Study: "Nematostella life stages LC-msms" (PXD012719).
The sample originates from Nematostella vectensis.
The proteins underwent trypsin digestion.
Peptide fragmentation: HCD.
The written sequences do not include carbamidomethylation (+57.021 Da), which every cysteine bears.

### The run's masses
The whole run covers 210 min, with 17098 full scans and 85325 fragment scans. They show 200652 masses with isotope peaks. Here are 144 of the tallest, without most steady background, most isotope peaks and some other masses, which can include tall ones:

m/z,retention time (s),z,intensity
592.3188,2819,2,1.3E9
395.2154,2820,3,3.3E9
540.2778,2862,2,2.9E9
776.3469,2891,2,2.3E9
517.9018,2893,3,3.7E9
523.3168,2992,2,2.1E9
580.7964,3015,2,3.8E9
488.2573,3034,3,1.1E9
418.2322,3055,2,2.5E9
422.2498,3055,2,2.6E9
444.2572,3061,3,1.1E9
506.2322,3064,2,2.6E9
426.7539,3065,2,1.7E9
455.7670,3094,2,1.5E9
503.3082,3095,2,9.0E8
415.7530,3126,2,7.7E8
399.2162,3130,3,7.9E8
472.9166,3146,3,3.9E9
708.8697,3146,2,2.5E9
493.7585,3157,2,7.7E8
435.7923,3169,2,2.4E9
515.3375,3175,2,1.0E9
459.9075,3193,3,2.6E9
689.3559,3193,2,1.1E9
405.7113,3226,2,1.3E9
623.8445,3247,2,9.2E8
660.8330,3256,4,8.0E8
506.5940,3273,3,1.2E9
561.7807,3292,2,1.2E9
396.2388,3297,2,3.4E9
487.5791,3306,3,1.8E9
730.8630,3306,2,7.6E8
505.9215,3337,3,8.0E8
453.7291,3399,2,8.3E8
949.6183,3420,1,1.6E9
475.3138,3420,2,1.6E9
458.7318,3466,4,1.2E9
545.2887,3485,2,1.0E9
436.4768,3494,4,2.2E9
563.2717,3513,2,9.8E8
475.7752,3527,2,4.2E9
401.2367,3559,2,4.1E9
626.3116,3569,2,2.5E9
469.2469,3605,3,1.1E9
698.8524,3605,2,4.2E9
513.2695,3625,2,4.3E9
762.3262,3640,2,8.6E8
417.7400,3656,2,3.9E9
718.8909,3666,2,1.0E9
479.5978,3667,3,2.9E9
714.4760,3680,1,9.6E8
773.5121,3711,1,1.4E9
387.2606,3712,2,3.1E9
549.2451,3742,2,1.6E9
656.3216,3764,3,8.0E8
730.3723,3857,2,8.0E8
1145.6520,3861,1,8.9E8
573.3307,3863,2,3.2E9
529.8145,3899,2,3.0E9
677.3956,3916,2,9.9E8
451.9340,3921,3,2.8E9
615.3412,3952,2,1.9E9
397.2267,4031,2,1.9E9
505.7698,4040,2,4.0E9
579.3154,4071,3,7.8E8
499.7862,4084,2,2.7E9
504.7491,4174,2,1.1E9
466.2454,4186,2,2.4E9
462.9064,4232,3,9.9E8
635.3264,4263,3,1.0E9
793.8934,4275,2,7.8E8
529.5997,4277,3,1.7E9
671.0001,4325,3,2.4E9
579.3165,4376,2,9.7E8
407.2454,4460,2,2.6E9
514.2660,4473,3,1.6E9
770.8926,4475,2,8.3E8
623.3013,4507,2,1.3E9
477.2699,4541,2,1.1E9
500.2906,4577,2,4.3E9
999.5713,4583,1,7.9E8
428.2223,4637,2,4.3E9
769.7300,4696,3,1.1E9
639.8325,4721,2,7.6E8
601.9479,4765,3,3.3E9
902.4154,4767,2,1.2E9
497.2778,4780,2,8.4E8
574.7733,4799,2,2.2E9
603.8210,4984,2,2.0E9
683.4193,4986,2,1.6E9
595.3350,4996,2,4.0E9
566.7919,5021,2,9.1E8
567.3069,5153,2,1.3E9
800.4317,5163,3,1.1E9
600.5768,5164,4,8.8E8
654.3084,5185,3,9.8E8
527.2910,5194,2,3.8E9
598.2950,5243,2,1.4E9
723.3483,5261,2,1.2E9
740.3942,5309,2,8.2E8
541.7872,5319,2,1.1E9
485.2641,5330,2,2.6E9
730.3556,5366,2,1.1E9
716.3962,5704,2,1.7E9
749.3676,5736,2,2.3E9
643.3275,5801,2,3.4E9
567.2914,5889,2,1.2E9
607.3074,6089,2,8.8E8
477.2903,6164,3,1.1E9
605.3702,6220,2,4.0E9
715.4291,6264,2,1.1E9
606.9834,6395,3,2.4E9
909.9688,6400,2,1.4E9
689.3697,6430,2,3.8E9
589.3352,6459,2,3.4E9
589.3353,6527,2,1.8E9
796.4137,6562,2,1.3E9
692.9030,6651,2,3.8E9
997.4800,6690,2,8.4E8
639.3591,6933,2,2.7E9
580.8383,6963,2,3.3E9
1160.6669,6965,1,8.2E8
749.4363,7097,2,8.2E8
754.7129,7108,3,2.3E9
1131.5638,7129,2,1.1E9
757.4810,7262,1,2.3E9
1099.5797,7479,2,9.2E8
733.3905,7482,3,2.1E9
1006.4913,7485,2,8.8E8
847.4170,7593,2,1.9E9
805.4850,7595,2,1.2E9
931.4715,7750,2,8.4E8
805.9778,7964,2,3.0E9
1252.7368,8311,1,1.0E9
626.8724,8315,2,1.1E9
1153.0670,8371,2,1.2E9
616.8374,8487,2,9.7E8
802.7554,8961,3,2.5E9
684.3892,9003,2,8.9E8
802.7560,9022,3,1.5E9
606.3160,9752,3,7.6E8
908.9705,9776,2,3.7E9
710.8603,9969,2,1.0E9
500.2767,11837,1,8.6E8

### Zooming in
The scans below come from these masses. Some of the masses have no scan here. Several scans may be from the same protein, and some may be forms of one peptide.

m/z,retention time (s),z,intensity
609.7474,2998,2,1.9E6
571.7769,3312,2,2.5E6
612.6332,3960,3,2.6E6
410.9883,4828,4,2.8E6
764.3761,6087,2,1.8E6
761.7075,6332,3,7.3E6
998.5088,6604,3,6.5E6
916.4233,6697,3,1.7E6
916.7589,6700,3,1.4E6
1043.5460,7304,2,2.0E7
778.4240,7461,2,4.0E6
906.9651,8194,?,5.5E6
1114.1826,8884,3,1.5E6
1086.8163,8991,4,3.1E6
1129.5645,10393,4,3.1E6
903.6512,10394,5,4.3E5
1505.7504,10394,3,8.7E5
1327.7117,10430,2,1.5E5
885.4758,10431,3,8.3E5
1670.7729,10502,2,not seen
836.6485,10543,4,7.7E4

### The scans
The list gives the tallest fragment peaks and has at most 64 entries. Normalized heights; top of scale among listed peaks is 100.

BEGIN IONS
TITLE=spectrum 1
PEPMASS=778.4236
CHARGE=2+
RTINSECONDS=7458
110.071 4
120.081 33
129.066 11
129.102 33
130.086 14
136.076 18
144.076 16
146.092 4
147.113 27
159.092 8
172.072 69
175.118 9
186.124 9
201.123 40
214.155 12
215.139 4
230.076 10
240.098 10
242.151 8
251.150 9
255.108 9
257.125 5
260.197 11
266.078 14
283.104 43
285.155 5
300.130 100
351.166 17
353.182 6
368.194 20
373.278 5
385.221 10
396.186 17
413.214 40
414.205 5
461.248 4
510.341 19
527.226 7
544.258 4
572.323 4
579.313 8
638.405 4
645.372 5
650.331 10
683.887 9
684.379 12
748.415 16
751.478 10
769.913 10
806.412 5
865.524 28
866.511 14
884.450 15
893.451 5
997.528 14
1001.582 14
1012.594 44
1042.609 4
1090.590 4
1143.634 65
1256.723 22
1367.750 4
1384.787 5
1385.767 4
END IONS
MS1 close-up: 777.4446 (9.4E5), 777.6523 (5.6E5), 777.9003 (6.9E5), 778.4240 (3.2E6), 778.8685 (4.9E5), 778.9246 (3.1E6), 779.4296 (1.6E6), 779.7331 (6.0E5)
Match: (+43.01)-QQIMFNLQHLIK (confidence 85%)
Peak assignments: 110.071 [imm. H] | 120.081 [imm. F] | 129.102 [y1-H2O+] | 130.086 [y1-NH3+] | 144.076 [a1+] | 147.113 [y1+] | 172.072 [b1+] | 214.155 [internal QI-CO] | 242.151 [internal QI] | 251.150 [internal HL] | 260.197 [y2+] | 283.104 [b2-NH3+] | 300.130 [b2+] | 373.278 [y3+] | 385.221 [a3+] | 396.186 [b3-NH3+] | 413.214 [b3+] | 510.341 [y4+] | 527.226 [b4-NH3+] | 544.258 [b4+] | 572.323 [y9++] | 638.405 [y5+] | 684.379 [y11-NH3++] | 751.478 [y6+] | 769.913 [precursor-NH3++] | 865.524 [y7+] | 1012.594 [y8+] | 1143.634 [y9+] | 1256.723 [y10+] | 1367.750 [y11-NH3+] | 1384.787 [y11+]

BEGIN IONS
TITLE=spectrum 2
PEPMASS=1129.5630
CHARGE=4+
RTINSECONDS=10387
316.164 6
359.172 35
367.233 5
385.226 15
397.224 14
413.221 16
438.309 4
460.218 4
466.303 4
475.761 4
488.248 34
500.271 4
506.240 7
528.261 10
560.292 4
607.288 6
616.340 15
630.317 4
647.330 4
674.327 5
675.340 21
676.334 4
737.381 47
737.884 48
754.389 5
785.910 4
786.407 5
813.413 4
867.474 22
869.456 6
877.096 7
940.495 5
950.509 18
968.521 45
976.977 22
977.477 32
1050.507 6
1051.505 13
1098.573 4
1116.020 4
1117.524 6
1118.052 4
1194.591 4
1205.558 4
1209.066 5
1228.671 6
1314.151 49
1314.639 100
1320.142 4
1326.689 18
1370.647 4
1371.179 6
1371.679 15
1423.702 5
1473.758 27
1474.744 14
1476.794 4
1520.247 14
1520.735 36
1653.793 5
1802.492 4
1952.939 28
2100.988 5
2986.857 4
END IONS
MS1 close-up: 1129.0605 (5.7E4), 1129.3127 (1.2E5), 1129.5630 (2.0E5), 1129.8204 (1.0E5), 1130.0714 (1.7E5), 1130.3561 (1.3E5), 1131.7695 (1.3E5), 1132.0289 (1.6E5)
Match: VPLGVCAGITPFNFPAMIPLWMFPMAMVCGNTYVIKPSER selected as M+3 (confidence 90%)
Peak assignments: 316.164 [internal FPA] | 359.172 [internal PFN] | 367.233 [b4+] | 397.224 [internal PLW] | 413.221 [internal PAMI] | 438.309 [a5+] | 460.218 [internal TPFN] | 466.303 [b5+] | 488.248 [y4+] | 506.240 [internal PFNF] | 528.261 [internal PLWM] | 616.340 [y5+] | 674.327 [internal PFNFPA] | 754.389 [b8+] | 867.474 [b9+] | 950.509 [b10-H2O+] | 968.521 [b10+] | 976.977 [y17++] | 977.477 [y17++ M+1] | 1050.507 [y18++] | 1051.505 [y37++++] | 1116.020 [y19++] | 1209.066 [y20++] | 1314.151 [y22++] | 1326.689 [b13+] | 1423.702 [y12+] | 1473.758 [b14+] | 1520.247 [y26++] | 1653.793 [y14+] | 1952.939 [y17+]

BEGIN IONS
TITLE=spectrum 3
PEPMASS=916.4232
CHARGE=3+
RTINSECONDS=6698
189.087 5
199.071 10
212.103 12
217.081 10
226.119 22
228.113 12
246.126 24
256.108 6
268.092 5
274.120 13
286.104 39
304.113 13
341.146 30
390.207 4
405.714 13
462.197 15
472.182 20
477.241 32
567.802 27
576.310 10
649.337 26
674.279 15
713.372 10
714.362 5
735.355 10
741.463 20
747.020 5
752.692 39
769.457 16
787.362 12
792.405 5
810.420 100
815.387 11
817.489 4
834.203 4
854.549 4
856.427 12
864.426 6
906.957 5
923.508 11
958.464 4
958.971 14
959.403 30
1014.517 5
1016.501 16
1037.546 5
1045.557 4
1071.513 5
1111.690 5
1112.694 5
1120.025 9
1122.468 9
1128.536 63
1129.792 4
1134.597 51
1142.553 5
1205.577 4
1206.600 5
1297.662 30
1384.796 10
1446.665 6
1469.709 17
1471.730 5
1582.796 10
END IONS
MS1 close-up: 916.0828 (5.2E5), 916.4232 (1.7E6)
Match: DTSWPQDGFELGDYPNLPHVSSQR selected as M+2 (confidence 99%)
Peak assignments: 189.087 [a2+] | 199.071 [b2-H2O+] | 212.103 [internal PN] | 217.081 [b2+] | 226.119 [internal PQ] | 256.108 [internal SW-H2O] | 274.120 [internal SW] | 286.104 [b3-H2O+] | 304.113 [b3+] | 341.146 [internal PQD] | 390.207 [y3+] | 405.714 [y7++] | 472.182 [b4-H2O+] | 477.241 [y4+] | 567.802 [y10++] | 576.310 [y5+] | 649.337 [y11++] | 674.279 [internal PQDGFE] | 713.372 [y6+] | 735.355 [y13++] | 792.405 [y7-H2O+] | 810.420 [y7+] | 856.427 [y15++] | 923.508 [y8+] | 958.464 [y17++] | 958.971 [y17++ M+1] | 1037.546 [y9+] | 1120.025 [y20-NH3++] | 1128.536 [y20++] | 1134.597 [y10+] | 1297.662 [y11+] | 1469.709 [y13+] | 1582.796 [y14+]

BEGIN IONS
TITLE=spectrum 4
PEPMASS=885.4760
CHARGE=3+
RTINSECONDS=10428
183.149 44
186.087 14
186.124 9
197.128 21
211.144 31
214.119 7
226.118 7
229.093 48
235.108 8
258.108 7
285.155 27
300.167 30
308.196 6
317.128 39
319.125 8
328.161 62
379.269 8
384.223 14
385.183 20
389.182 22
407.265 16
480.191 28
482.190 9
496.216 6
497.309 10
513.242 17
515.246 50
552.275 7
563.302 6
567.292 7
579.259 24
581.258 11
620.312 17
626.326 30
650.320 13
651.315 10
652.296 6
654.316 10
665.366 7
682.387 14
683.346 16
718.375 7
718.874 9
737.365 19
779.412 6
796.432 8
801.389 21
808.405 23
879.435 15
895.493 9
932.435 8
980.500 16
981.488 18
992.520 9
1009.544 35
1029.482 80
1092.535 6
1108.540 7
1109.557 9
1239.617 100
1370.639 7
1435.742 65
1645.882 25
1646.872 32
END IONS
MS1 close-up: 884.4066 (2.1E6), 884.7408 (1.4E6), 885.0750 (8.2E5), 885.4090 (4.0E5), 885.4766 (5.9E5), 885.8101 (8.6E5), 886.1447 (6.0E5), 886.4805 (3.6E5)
Match: (+43.01)-ANVGQIGINVPIPVPLPMFSFTGSR (confidence 85%)
Peak assignments: 183.149 [internal PI-CO] | 186.087 [internal GQ] | 186.124 [internal NV-CO] | 197.128 [internal VP] | 211.144 [internal PI] | 214.119 [internal NV] | 229.093 [b2+] | 235.108 [internal FS] | 285.155 [internal VGQ] | 300.167 [a3+] | 308.196 [internal PIP] | 328.161 [b3+] | 384.223 [internal GINV] | 385.183 [b4+] | 407.265 [internal VPIP] | 496.216 [b5-NH3+] | 513.242 [b5+] | 515.246 [y9++] | 567.292 [y5+] | 620.312 [y11++] | 626.326 [b6+] | 654.316 [y6+] | 683.346 [b7+] | 718.375 [y13++] | 718.874 [y13++ M+1] | 779.412 [b8-NH3+] | 796.432 [b8+] | 801.389 [y7+] | 932.435 [y8+] | 992.520 [b10-NH3+] | 1009.544 [b10+] | 1029.482 [y9+] | 1239.617 [y11+] | 1435.742 [y13+] | 1645.882 [y15+] | 1646.872 [y15+ M+1]

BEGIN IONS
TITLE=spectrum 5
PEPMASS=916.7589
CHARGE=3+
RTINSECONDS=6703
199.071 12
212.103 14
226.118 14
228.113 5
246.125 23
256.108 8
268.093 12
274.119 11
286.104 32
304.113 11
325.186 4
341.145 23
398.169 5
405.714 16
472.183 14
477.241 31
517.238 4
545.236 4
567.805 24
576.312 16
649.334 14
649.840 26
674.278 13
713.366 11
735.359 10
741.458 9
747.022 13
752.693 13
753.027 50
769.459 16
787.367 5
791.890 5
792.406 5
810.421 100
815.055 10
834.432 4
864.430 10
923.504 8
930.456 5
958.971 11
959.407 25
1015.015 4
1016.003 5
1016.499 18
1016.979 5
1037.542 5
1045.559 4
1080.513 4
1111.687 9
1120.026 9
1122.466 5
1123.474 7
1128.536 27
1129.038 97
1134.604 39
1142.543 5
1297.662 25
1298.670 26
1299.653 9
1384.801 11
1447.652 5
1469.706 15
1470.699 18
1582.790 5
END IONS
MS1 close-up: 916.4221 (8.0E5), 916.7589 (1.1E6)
Match: DTSWPQDGFELGDYPNLPHVSSQR selected as M+3 (confidence 98%)
Peak assignments: 199.071 [b2-H2O+] | 212.103 [internal PN] | 226.118 [internal PQ] | 246.125 [internal SW-CO] | 256.108 [internal SW-H2O] | 274.119 [internal SW] | 286.104 [b3-H2O+] | 304.113 [b3+] | 325.186 [internal PNL] | 341.145 [internal PQD] | 398.169 [internal PQDG] | 405.714 [y7++] | 472.183 [b4-H2O+] | 477.241 [y4+] | 545.236 [internal PQDGF] | 567.805 [y10++] | 576.312 [y5+] | 649.334 [y11++] | 649.840 [y11++ M+1] | 674.278 [internal PQDGFE] | 713.366 [y6+] | 735.359 [y13++] | 792.406 [y7-H2O+] | 810.421 [y7+] | 923.504 [y8+] | 1037.542 [y9+] | 1120.026 [y20-NH3++] | 1128.536 [y20++] | 1129.038 [y20++ M+1] | 1134.604 [y10+] | 1297.662 [y11+] | 1298.670 [y11+ M+1] | 1469.706 [y13+] | 1470.699 [y13+ M+1] | 1582.790 [y14+]

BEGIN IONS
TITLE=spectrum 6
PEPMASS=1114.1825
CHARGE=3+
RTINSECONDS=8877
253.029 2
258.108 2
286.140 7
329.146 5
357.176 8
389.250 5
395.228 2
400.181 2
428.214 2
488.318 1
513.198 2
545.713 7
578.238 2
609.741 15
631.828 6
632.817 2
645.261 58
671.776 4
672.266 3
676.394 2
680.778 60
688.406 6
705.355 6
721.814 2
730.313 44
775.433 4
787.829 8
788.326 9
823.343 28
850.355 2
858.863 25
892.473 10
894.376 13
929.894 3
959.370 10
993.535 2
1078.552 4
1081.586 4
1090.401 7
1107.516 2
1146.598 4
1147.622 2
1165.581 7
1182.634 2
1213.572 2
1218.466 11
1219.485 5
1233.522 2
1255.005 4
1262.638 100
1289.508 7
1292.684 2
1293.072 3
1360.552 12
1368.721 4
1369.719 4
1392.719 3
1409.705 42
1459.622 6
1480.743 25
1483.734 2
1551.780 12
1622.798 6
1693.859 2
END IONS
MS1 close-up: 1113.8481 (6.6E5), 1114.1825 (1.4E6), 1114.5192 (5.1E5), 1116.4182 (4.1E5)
Match: PVECTQDEMQAAVDAAAAAFLSWSESSVLTR (confidence 50%); alternatively VPECTQDEMQAAVDAAAAAFLSWSESSVLTR (confidence 25%)
Peak assignments (best match): 389.250 [y3+] | 488.318 [y4+] | 959.370 [b8+] | 1090.401 [b9+] | 1218.466 [b10+] | 1289.508 [b11+] | 1360.552 [b12+] | 1459.622 [b13+]

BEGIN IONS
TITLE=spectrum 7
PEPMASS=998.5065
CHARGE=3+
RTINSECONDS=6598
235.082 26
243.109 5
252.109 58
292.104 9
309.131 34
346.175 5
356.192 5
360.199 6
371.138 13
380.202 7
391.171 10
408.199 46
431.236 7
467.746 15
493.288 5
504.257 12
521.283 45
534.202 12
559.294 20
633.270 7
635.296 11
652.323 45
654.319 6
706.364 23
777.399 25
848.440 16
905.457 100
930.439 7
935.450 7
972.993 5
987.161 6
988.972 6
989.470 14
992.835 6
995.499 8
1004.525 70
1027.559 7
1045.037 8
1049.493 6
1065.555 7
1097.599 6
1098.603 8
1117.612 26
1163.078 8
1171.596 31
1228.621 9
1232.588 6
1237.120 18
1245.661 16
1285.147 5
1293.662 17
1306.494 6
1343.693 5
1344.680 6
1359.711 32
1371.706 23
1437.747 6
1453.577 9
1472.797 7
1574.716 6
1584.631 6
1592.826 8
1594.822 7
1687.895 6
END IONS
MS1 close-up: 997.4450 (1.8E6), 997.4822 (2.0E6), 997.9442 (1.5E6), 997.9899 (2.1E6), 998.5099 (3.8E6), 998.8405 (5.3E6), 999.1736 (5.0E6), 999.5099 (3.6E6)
Match: NHGVIMPDANKENTINQLVGAAFGAAGQR (confidence 99%)
Peak assignments: 235.082 [b2-NH3+] | 243.109 [internal NQ] | 252.109 [b2+] | 292.104 [b3-NH3+] | 309.131 [b3+] | 356.192 [internal INQ] | 360.199 [y3+] | 380.202 [a4+] | 391.171 [b4-NH3+] | 408.199 [b4+] | 431.236 [y4+] | 493.288 [a5+] | 504.257 [b5-NH3+] | 521.283 [b5+] | 559.294 [y6+] | 635.296 [b6-NH3+] | 652.323 [b6+] | 706.364 [y7+] | 777.399 [y8+] | 848.440 [y9+] | 905.457 [y10+] | 930.439 [b17-NH3++] | 935.450 [b9+] | 992.835 [precursor-NH3+++] | 995.499 [b18++] | 1004.525 [y11+] | 1045.037 [b19++] | 1049.493 [b10+] | 1065.555 [y21++] | 1117.612 [y12+] | 1163.078 [y23-NH3++] | 1171.596 [y23++] | 1237.120 [y24++] | 1245.661 [y13+] | 1285.147 [y25-NH3++] | 1293.662 [y25++] | 1359.711 [y14+] | 1371.706 [y27++] | 1472.797 [y15+] | 1687.895 [y17+]

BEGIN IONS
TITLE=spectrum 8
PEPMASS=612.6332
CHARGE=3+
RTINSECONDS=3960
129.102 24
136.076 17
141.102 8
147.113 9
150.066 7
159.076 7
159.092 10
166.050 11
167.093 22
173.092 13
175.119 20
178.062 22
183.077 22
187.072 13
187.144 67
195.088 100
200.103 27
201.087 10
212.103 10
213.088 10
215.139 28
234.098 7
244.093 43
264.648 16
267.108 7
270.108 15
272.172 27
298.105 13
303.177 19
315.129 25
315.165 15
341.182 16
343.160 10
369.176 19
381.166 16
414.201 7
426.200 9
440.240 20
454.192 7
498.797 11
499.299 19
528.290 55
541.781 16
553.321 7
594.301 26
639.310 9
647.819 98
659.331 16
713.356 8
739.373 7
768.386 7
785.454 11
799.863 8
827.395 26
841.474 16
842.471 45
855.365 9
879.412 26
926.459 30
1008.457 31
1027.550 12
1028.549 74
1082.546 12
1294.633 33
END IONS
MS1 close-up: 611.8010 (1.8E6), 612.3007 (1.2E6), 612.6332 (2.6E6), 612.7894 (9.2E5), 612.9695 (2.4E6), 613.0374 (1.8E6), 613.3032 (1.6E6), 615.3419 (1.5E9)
Match: AQDAGVPDGVVNCIHGAR (confidence 99%)
Peak assignments: 175.119 [y1+] | 183.077 [b2-NH3+] | 200.103 [b2+] | 244.093 [internal DAG] | 270.108 [internal PDG] | 298.105 [b3-NH3+] | 303.177 [y3+] | 315.129 [b3+] | 343.160 [internal DAGV] | 369.176 [internal GVPD] | 414.201 [y7++] | 440.240 [y4+] | 541.781 [y10++] | 553.321 [y5+] | 639.310 [b7+] | 647.819 [y12++] | 713.356 [y6+] | 827.395 [y7+] | 926.459 [y8+] | 1082.546 [y10+] | 1294.633 [y12+]

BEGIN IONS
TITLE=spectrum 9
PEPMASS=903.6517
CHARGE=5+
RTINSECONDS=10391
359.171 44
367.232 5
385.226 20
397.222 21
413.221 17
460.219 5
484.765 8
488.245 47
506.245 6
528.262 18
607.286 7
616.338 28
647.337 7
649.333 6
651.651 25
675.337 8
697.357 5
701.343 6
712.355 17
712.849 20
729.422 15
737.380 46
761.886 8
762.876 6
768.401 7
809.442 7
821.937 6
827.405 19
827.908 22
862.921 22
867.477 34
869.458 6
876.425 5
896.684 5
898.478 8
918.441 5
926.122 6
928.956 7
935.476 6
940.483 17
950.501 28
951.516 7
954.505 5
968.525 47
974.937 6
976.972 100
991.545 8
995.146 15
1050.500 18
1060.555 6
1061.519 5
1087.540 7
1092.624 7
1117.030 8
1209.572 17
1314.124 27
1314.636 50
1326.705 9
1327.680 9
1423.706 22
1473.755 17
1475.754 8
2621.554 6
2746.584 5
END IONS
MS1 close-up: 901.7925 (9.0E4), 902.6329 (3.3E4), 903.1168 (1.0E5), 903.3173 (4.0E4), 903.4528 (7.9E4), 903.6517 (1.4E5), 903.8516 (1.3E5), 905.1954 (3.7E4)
Match: VPLGVCAGITPFNFPAMIPLWMFPMAMVCGNTYVIKPSER selected as M+2 (confidence 90%)
Peak assignments: 359.171 [internal PFN] | 367.232 [b4+] | 397.222 [internal PLW] | 413.221 [internal PAMI] | 460.219 [internal TPFN] | 488.245 [y4+] | 528.262 [internal PLWM] | 616.338 [y5+] | 651.651 [y17+++] | 697.357 [b7+] | 712.355 [y12++] | 729.422 [y6+] | 761.886 [y13++] | 827.405 [y14++] | 827.908 [y14++ M+1] | 862.921 [y15++] | 867.477 [b9+] | 876.425 [y22+++] | 950.501 [b10-H2O+] | 968.525 [b10+] | 976.972 [y17++] | 991.545 [y8+] | 1050.500 [y18++] | 1092.624 [y9+] | 1314.124 [y22++] | 1314.636 [y22++ M+1] | 1326.705 [b13+] | 1423.706 [y12+] | 1473.755 [b14+]

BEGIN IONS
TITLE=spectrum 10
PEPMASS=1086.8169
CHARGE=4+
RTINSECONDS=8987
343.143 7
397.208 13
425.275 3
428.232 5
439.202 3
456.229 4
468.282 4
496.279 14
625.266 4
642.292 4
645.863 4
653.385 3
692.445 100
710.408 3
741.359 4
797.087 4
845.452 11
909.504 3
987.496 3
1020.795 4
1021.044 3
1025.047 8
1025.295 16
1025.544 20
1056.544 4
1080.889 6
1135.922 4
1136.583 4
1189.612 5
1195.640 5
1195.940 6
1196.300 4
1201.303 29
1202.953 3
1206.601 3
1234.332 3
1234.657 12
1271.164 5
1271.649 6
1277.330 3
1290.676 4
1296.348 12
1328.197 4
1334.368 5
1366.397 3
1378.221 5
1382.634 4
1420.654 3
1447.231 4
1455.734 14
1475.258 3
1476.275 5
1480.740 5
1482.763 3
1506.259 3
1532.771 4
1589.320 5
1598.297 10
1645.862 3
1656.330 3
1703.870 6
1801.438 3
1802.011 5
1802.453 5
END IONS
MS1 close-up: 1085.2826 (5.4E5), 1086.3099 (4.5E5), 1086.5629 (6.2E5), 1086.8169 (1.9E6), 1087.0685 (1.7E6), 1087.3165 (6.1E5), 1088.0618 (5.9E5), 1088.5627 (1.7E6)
Match: MNPIGEVPTLIIDGHTLTQSIGIMEYLDETRPDPPLLPR selected as M+2 (confidence 90%)
Peak assignments: 343.143 [b3+] | 397.208 [internal PIGE] | 425.275 [internal PTLI] | 428.232 [a4+] | 439.202 [b4-NH3+] | 456.229 [b4+] | 496.279 [internal PIGEV] | 625.266 [b6-NH3+] | 642.292 [b6+] | 645.863 [y11++] | 653.385 [internal PTLIID] | 692.445 [y6+] | 741.359 [b7+] | 1025.047 [y37++++] | 1025.295 [y37++++ M+1] | 1025.544 [y37++++ M+2] | 1056.544 [y18++] | 1201.303 [y32+++] | 1234.332 [y33+++] | 1234.657 [y33+++ M+1] | 1271.164 [y22++] | 1277.330 [y34+++] | 1296.348 [y35+++] | 1366.397 [y37+++] | 1378.221 [y24++] | 1475.258 [y26++] | 1532.771 [y27++] | 1589.320 [y28++] | 1645.862 [y29++] | 1801.438 [y32++]

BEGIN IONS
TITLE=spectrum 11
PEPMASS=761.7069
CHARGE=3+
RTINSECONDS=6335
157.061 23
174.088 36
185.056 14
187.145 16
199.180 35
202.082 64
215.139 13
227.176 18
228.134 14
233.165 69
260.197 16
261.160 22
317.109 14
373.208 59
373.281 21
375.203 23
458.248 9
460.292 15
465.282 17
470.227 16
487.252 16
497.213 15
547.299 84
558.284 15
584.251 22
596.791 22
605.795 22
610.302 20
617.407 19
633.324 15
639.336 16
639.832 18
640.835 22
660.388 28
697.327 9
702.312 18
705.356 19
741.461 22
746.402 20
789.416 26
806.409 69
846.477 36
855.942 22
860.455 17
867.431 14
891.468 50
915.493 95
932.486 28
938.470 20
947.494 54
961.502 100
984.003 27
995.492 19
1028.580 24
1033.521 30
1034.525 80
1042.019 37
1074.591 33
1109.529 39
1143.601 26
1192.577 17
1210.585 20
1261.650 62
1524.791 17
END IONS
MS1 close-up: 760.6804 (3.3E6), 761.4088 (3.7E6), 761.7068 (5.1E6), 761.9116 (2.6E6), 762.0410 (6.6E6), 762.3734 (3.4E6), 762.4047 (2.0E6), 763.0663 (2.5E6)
Match: unknown

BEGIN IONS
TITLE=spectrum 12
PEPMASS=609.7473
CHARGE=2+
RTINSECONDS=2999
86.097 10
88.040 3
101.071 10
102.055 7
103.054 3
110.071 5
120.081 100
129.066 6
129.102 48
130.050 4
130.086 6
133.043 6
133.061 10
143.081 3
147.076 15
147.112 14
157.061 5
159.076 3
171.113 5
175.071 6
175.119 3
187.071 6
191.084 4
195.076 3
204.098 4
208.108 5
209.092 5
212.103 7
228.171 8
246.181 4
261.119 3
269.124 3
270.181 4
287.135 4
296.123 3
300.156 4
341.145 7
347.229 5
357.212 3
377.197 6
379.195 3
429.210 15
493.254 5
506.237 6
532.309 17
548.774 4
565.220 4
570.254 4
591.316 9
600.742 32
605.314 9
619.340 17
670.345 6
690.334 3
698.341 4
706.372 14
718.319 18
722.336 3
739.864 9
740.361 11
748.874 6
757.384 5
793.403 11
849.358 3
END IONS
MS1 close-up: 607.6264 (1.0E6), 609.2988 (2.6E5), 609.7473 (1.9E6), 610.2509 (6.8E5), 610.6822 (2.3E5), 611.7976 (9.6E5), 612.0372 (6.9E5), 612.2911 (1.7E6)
Match: QPDCPDEMRA (confidence 99%)
Peak assignments: 88.040 [imm. D] | 101.071 [a1+] | 102.055 [imm. E] | 133.043 [imm. C(cam)] | 208.108 [b2-H2O+] | 209.092 [b2-NH3+] | 341.145 [b3+] | 377.197 [y3+] | 506.237 [y4+] | 565.220 [b9++] | 600.742 [precursor-H2O++] | 718.319 [y6+]

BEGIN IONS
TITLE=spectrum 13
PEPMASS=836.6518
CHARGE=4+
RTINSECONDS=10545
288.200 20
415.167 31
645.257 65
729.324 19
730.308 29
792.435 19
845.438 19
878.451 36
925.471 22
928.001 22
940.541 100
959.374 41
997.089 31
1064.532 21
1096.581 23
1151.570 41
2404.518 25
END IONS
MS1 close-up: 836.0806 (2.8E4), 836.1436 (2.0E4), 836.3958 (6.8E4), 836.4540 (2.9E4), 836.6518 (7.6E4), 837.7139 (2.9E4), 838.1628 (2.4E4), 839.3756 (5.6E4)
Match: VPECTQDEMQAAVDAAAAAFLSWSESSVLTR selected as M+3 (confidence 60%)
Peak assignments: 878.451 [y8+] | 959.374 [b8+] | 1064.532 [y9+] | 1151.570 [y10+]

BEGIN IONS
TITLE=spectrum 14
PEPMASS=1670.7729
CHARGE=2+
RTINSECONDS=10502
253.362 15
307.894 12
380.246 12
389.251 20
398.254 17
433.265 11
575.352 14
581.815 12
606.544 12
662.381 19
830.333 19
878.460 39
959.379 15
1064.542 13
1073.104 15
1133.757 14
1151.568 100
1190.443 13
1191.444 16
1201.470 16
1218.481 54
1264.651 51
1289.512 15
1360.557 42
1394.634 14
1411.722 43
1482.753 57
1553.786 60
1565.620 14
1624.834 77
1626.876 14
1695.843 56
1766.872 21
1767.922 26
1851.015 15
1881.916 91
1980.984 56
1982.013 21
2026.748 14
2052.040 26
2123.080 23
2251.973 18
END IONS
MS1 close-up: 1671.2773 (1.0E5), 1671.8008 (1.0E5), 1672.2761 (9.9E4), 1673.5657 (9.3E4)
Match: VPECTQDEMQAAVDAAAAAFLSWSESSVLTR (confidence 99%)
Peak assignments: 389.251 [y3+] | 575.352 [y5+] | 662.381 [y6+] | 830.333 [b7+] | 878.460 [y8+] | 959.379 [b8+] | 1064.542 [y9+] | 1151.568 [y10+] | 1218.481 [b10+] | 1264.651 [y11+] | 1289.512 [b11+] | 1360.557 [b12+] | 1411.722 [y12+] | 1482.753 [y13+] | 1553.786 [y14+] | 1624.834 [y15+] | 1695.843 [y16+] | 1881.916 [y18+] | 1980.984 [y19+] | 2052.040 [y20+] | 2123.080 [y21+]

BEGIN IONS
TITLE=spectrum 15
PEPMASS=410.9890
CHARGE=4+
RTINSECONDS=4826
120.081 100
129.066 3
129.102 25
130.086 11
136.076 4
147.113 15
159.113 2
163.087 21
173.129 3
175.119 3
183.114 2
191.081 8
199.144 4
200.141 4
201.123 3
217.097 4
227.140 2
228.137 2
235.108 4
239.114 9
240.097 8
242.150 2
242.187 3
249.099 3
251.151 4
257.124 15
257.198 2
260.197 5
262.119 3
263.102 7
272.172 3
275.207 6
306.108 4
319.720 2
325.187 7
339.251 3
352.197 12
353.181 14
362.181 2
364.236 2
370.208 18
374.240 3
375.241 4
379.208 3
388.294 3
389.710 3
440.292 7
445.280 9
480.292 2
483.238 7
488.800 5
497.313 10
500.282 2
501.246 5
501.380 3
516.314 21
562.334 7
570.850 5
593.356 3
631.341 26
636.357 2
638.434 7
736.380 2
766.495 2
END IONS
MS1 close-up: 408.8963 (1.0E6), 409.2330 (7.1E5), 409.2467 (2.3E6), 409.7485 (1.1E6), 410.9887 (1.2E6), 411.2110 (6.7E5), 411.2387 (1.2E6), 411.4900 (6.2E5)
Match: QQIMFNLQHLIKK (confidence 99%)
Peak assignments: 120.081 [imm. F] | 129.102 [y1-H2O+] | 130.086 [y1-NH3+] | 147.113 [y1+] | 239.114 [b2-H2O+] | 240.097 [b2-NH3+] | 242.150 [internal QI] | 242.187 [internal IK] | 251.151 [internal HL] | 257.124 [b2+] | 257.198 [y2-H2O+] | 262.119 [internal FN] | 275.207 [y2+] | 319.720 [y5++] | 352.197 [b3-H2O+] | 353.181 [b3-NH3+] | 364.236 [internal HLI] | 370.208 [b3+] | 375.241 [y6-NH3++] | 379.208 [internal LQH] | 388.294 [y3+] | 440.292 [y7++] | 483.238 [b4-H2O+] | 488.800 [y8-NH3++] | 497.313 [y8++] | 501.246 [b4+] | 501.380 [y4+] | 562.334 [y9-NH3++] | 570.850 [y9++] | 638.434 [y5+] | 766.495 [y6+]

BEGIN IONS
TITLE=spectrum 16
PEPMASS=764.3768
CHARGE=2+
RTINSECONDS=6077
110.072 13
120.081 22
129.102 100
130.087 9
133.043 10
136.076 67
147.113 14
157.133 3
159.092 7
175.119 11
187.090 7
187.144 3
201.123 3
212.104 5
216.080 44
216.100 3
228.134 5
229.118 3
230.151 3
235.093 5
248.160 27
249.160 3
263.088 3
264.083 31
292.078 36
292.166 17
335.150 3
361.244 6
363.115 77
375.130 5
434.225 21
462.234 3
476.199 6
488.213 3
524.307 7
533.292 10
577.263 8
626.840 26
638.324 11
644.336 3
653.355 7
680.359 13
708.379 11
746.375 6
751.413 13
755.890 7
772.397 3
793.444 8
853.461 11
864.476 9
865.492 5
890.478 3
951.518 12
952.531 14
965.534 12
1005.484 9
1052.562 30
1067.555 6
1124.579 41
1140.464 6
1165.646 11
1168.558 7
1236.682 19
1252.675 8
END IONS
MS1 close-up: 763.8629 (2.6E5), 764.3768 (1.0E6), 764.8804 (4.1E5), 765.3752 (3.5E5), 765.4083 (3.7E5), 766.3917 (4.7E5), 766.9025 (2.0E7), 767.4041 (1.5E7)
Match: CMALSTAIFVGETK (confidence 90%)
Peak assignments: 120.081 [imm. F] | 129.102 [y1-H2O+] | 130.087 [y1-NH3+] | 133.043 [a1+] | 147.113 [y1+] | 201.123 [internal LS] | 230.151 [y2-H2O+] | 248.160 [y2+] | 264.083 [a2+] | 292.078 [b2+] | 363.115 [b3+] | 434.225 [y4+] | 476.199 [b4+] | 533.292 [y5+] | 680.359 [y6+] | 793.444 [y7+] | 864.476 [y8+] | 965.534 [y9+] | 1052.562 [y10+] | 1165.646 [y11+] | 1236.682 [y12+]

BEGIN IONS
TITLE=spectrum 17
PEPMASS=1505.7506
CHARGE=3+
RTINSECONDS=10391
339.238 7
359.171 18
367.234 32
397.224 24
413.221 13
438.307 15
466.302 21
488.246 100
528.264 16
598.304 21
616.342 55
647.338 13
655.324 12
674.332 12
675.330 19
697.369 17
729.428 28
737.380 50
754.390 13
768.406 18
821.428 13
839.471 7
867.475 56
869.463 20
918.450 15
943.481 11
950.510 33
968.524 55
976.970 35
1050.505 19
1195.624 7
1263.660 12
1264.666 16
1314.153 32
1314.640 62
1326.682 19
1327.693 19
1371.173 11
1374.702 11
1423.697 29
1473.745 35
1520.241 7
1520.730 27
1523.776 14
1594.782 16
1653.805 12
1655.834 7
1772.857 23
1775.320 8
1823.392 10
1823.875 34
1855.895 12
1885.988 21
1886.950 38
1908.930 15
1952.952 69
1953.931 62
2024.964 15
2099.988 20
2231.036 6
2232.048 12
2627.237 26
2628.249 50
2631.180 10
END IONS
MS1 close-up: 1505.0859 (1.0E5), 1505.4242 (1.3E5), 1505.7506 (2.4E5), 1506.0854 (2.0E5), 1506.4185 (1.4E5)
Match: VPLGVCAGITPFNFPAMIPLWMFPMAMVCGNTYVIKPSER selected as M+3 (confidence 95%)
Peak assignments: 339.238 [a4+] | 359.171 [internal PFN] | 367.234 [b4+] | 397.224 [internal PLW] | 413.221 [internal PAMI] | 438.307 [a5+] | 466.302 [b5+] | 488.246 [y4+] | 528.264 [internal PLWM] | 598.304 [internal PLGVCA] | 616.342 [y5+] | 674.332 [internal PFNFPA] | 675.330 [internal PLWMF] | 697.369 [b7+] | 729.428 [y6+] | 754.390 [b8+] | 867.475 [b9+] | 950.510 [b10-H2O+] | 968.524 [b10+] | 976.970 [y17++] | 1050.505 [y18++] | 1263.660 [y11+] | 1264.666 [y11+ M+1] | 1314.153 [y22++] | 1326.682 [b13+] | 1327.693 [b13+ M+1] | 1423.697 [y12+] | 1473.745 [b14+] | 1520.241 [y26++] | 1520.730 [y26++ M+1] | 1653.805 [y14+] | 1772.857 [b17+] | 1823.392 [y31++] | 1855.895 [y16+] | 1885.988 [b18+] | 1952.952 [y17+] | 2099.988 [y18+] | 2231.036 [y19+] | 2232.048 [y19+ M+1] | 2627.237 [y22+] | 2628.249 [y22+ M+1]

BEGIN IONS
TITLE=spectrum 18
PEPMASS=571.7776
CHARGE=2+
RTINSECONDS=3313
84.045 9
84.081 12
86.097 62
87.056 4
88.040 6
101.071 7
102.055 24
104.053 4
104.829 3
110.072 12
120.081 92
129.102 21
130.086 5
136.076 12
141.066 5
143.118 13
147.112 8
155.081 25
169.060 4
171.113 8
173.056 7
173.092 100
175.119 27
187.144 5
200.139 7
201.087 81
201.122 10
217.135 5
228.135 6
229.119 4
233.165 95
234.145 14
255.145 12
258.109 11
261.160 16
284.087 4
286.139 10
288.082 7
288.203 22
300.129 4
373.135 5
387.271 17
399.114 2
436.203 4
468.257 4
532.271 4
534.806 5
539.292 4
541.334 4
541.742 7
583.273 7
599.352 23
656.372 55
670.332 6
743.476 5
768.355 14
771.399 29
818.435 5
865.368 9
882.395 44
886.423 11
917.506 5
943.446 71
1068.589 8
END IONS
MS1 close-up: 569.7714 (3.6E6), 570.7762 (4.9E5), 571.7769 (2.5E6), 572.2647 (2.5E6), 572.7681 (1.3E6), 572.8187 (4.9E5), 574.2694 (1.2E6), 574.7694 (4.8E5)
Match: FINGQFSDSK (confidence 90%)
Peak assignments: 84.045 [imm. Q-NH3] | 84.081 [imm. K-NH3] | 86.097 [imm. L/I] | 87.056 [imm. N] | 88.040 [imm. D] | 101.071 [imm. Q] | 120.081 [imm. F] | 129.102 [y1-H2O+] | 130.086 [y1-NH3+] | 147.112 [y1+] | 233.165 [a2+] | 234.145 [y2+] | 261.160 [b2+] | 300.129 [internal NGQ] | 436.203 [y4+] | 583.273 [y5+] | 768.355 [y7+] | 865.368 [y8-NH3+] | 882.395 [y8+]

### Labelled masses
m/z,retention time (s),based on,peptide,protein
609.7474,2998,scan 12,QPDCPDEMRA,Uncharacterized protein (A7S7Y8)
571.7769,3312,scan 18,FINGQFSDSK,methylmalonate-semialdehyde dehydrogenase (CoA acylating) (A7RGP1)
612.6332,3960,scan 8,AQDAGVPDGVVNCIHGAR,methylmalonate-semialdehyde dehydrogenase (CoA acylating) (A7RGP1)
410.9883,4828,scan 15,QQIMFNLQHLIKK,methylmalonate-semialdehyde dehydrogenase (CoA acylating) (A7RGP1)
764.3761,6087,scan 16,CMALSTAIFVGETK,methylmalonate-semialdehyde dehydrogenase (CoA acylating) (A7RGP1)
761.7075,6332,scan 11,no label,-
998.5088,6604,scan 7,NHGVIMPDANKENTINQLVGAAFGAAGQR,methylmalonate-semialdehyde dehydrogenase (CoA acylating) (A7RGP1)
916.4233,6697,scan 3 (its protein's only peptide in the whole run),DTSWPQDGFELGDYPNLPHVSSQR selected as M+2,"NADH dehydrogenase [ubiquinone] 1 beta subcomplex subunit 8, mitochondrial (A7SD20) (rests on one peptide)"
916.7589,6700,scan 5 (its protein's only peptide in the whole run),DTSWPQDGFELGDYPNLPHVSSQR selected as M+3,"NADH dehydrogenase [ubiquinone] 1 beta subcomplex subunit 8, mitochondrial (A7SD20) (rests on one peptide)"
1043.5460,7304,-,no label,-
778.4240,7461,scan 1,(+43.01)-QQIMFNLQHLIK,methylmalonate-semialdehyde dehydrogenase (CoA acylating) (A7RGP1)
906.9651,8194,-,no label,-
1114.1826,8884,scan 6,PVECTQDEMQAAVDAAAAAFLSWSESSVLTR (only a guess),-
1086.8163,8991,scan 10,MNPIGEVPTLIIDGHTLTQSIGIMEYLDETRPDPPLLPR selected as M+2,Uncharacterized protein (A7S7Y8)
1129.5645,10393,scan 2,VPLGVCAGITPFNFPAMIPLWMFPMAMVCGNTYVIKPSER selected as M+3,methylmalonate-semialdehyde dehydrogenase (CoA acylating) (A7RGP1)
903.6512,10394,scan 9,VPLGVCAGITPFNFPAMIPLWMFPMAMVCGNTYVIKPSER selected as M+2,methylmalonate-semialdehyde dehydrogenase (CoA acylating) (A7RGP1)
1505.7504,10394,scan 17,VPLGVCAGITPFNFPAMIPLWMFPMAMVCGNTYVIKPSER selected as M+3,methylmalonate-semialdehyde dehydrogenase (CoA acylating) (A7RGP1)
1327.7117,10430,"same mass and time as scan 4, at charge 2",(+43.01)-ANVGQIGINVPIPVPLPMFSFTGSR,methylmalonate-semialdehyde dehydrogenase (CoA acylating) (A7RGP1)
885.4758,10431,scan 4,(+43.01)-ANVGQIGINVPIPVPLPMFSFTGSR,methylmalonate-semialdehyde dehydrogenase (CoA acylating) (A7RGP1)
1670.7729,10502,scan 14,VPECTQDEMQAAVDAAAAAFLSWSESSVLTR,methylmalonate-semialdehyde dehydrogenase (CoA acylating) (A7RGP1)
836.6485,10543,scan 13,VPECTQDEMQAAVDAAAAAFLSWSESSVLTR selected as M+3 (uncertain),"methylmalonate-semialdehyde dehydrogenase (CoA acylating) (A7RGP1), if the peptide is right"

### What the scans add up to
- Scans 1, 2, 4, 7, 8, 9, 14, 15, 16, 17 and 18: 9 peptides of methylmalonate-semialdehyde dehydrogenase (CoA acylating) (NEMVEDRAFT_v1g177644, A7RGP1). These scans cover residues 39-48, 67-110, 170-209, 221-238, 284-326 and 460-484 of its 530 residues. Scan 13 may belong here too.
- Scans 10 and 12: 2 peptides of Uncharacterized protein (NEMVEDRAFT_v1g186779, A7S7Y8). These scans cover residues 51-89 and 206-215 of its 215 residues.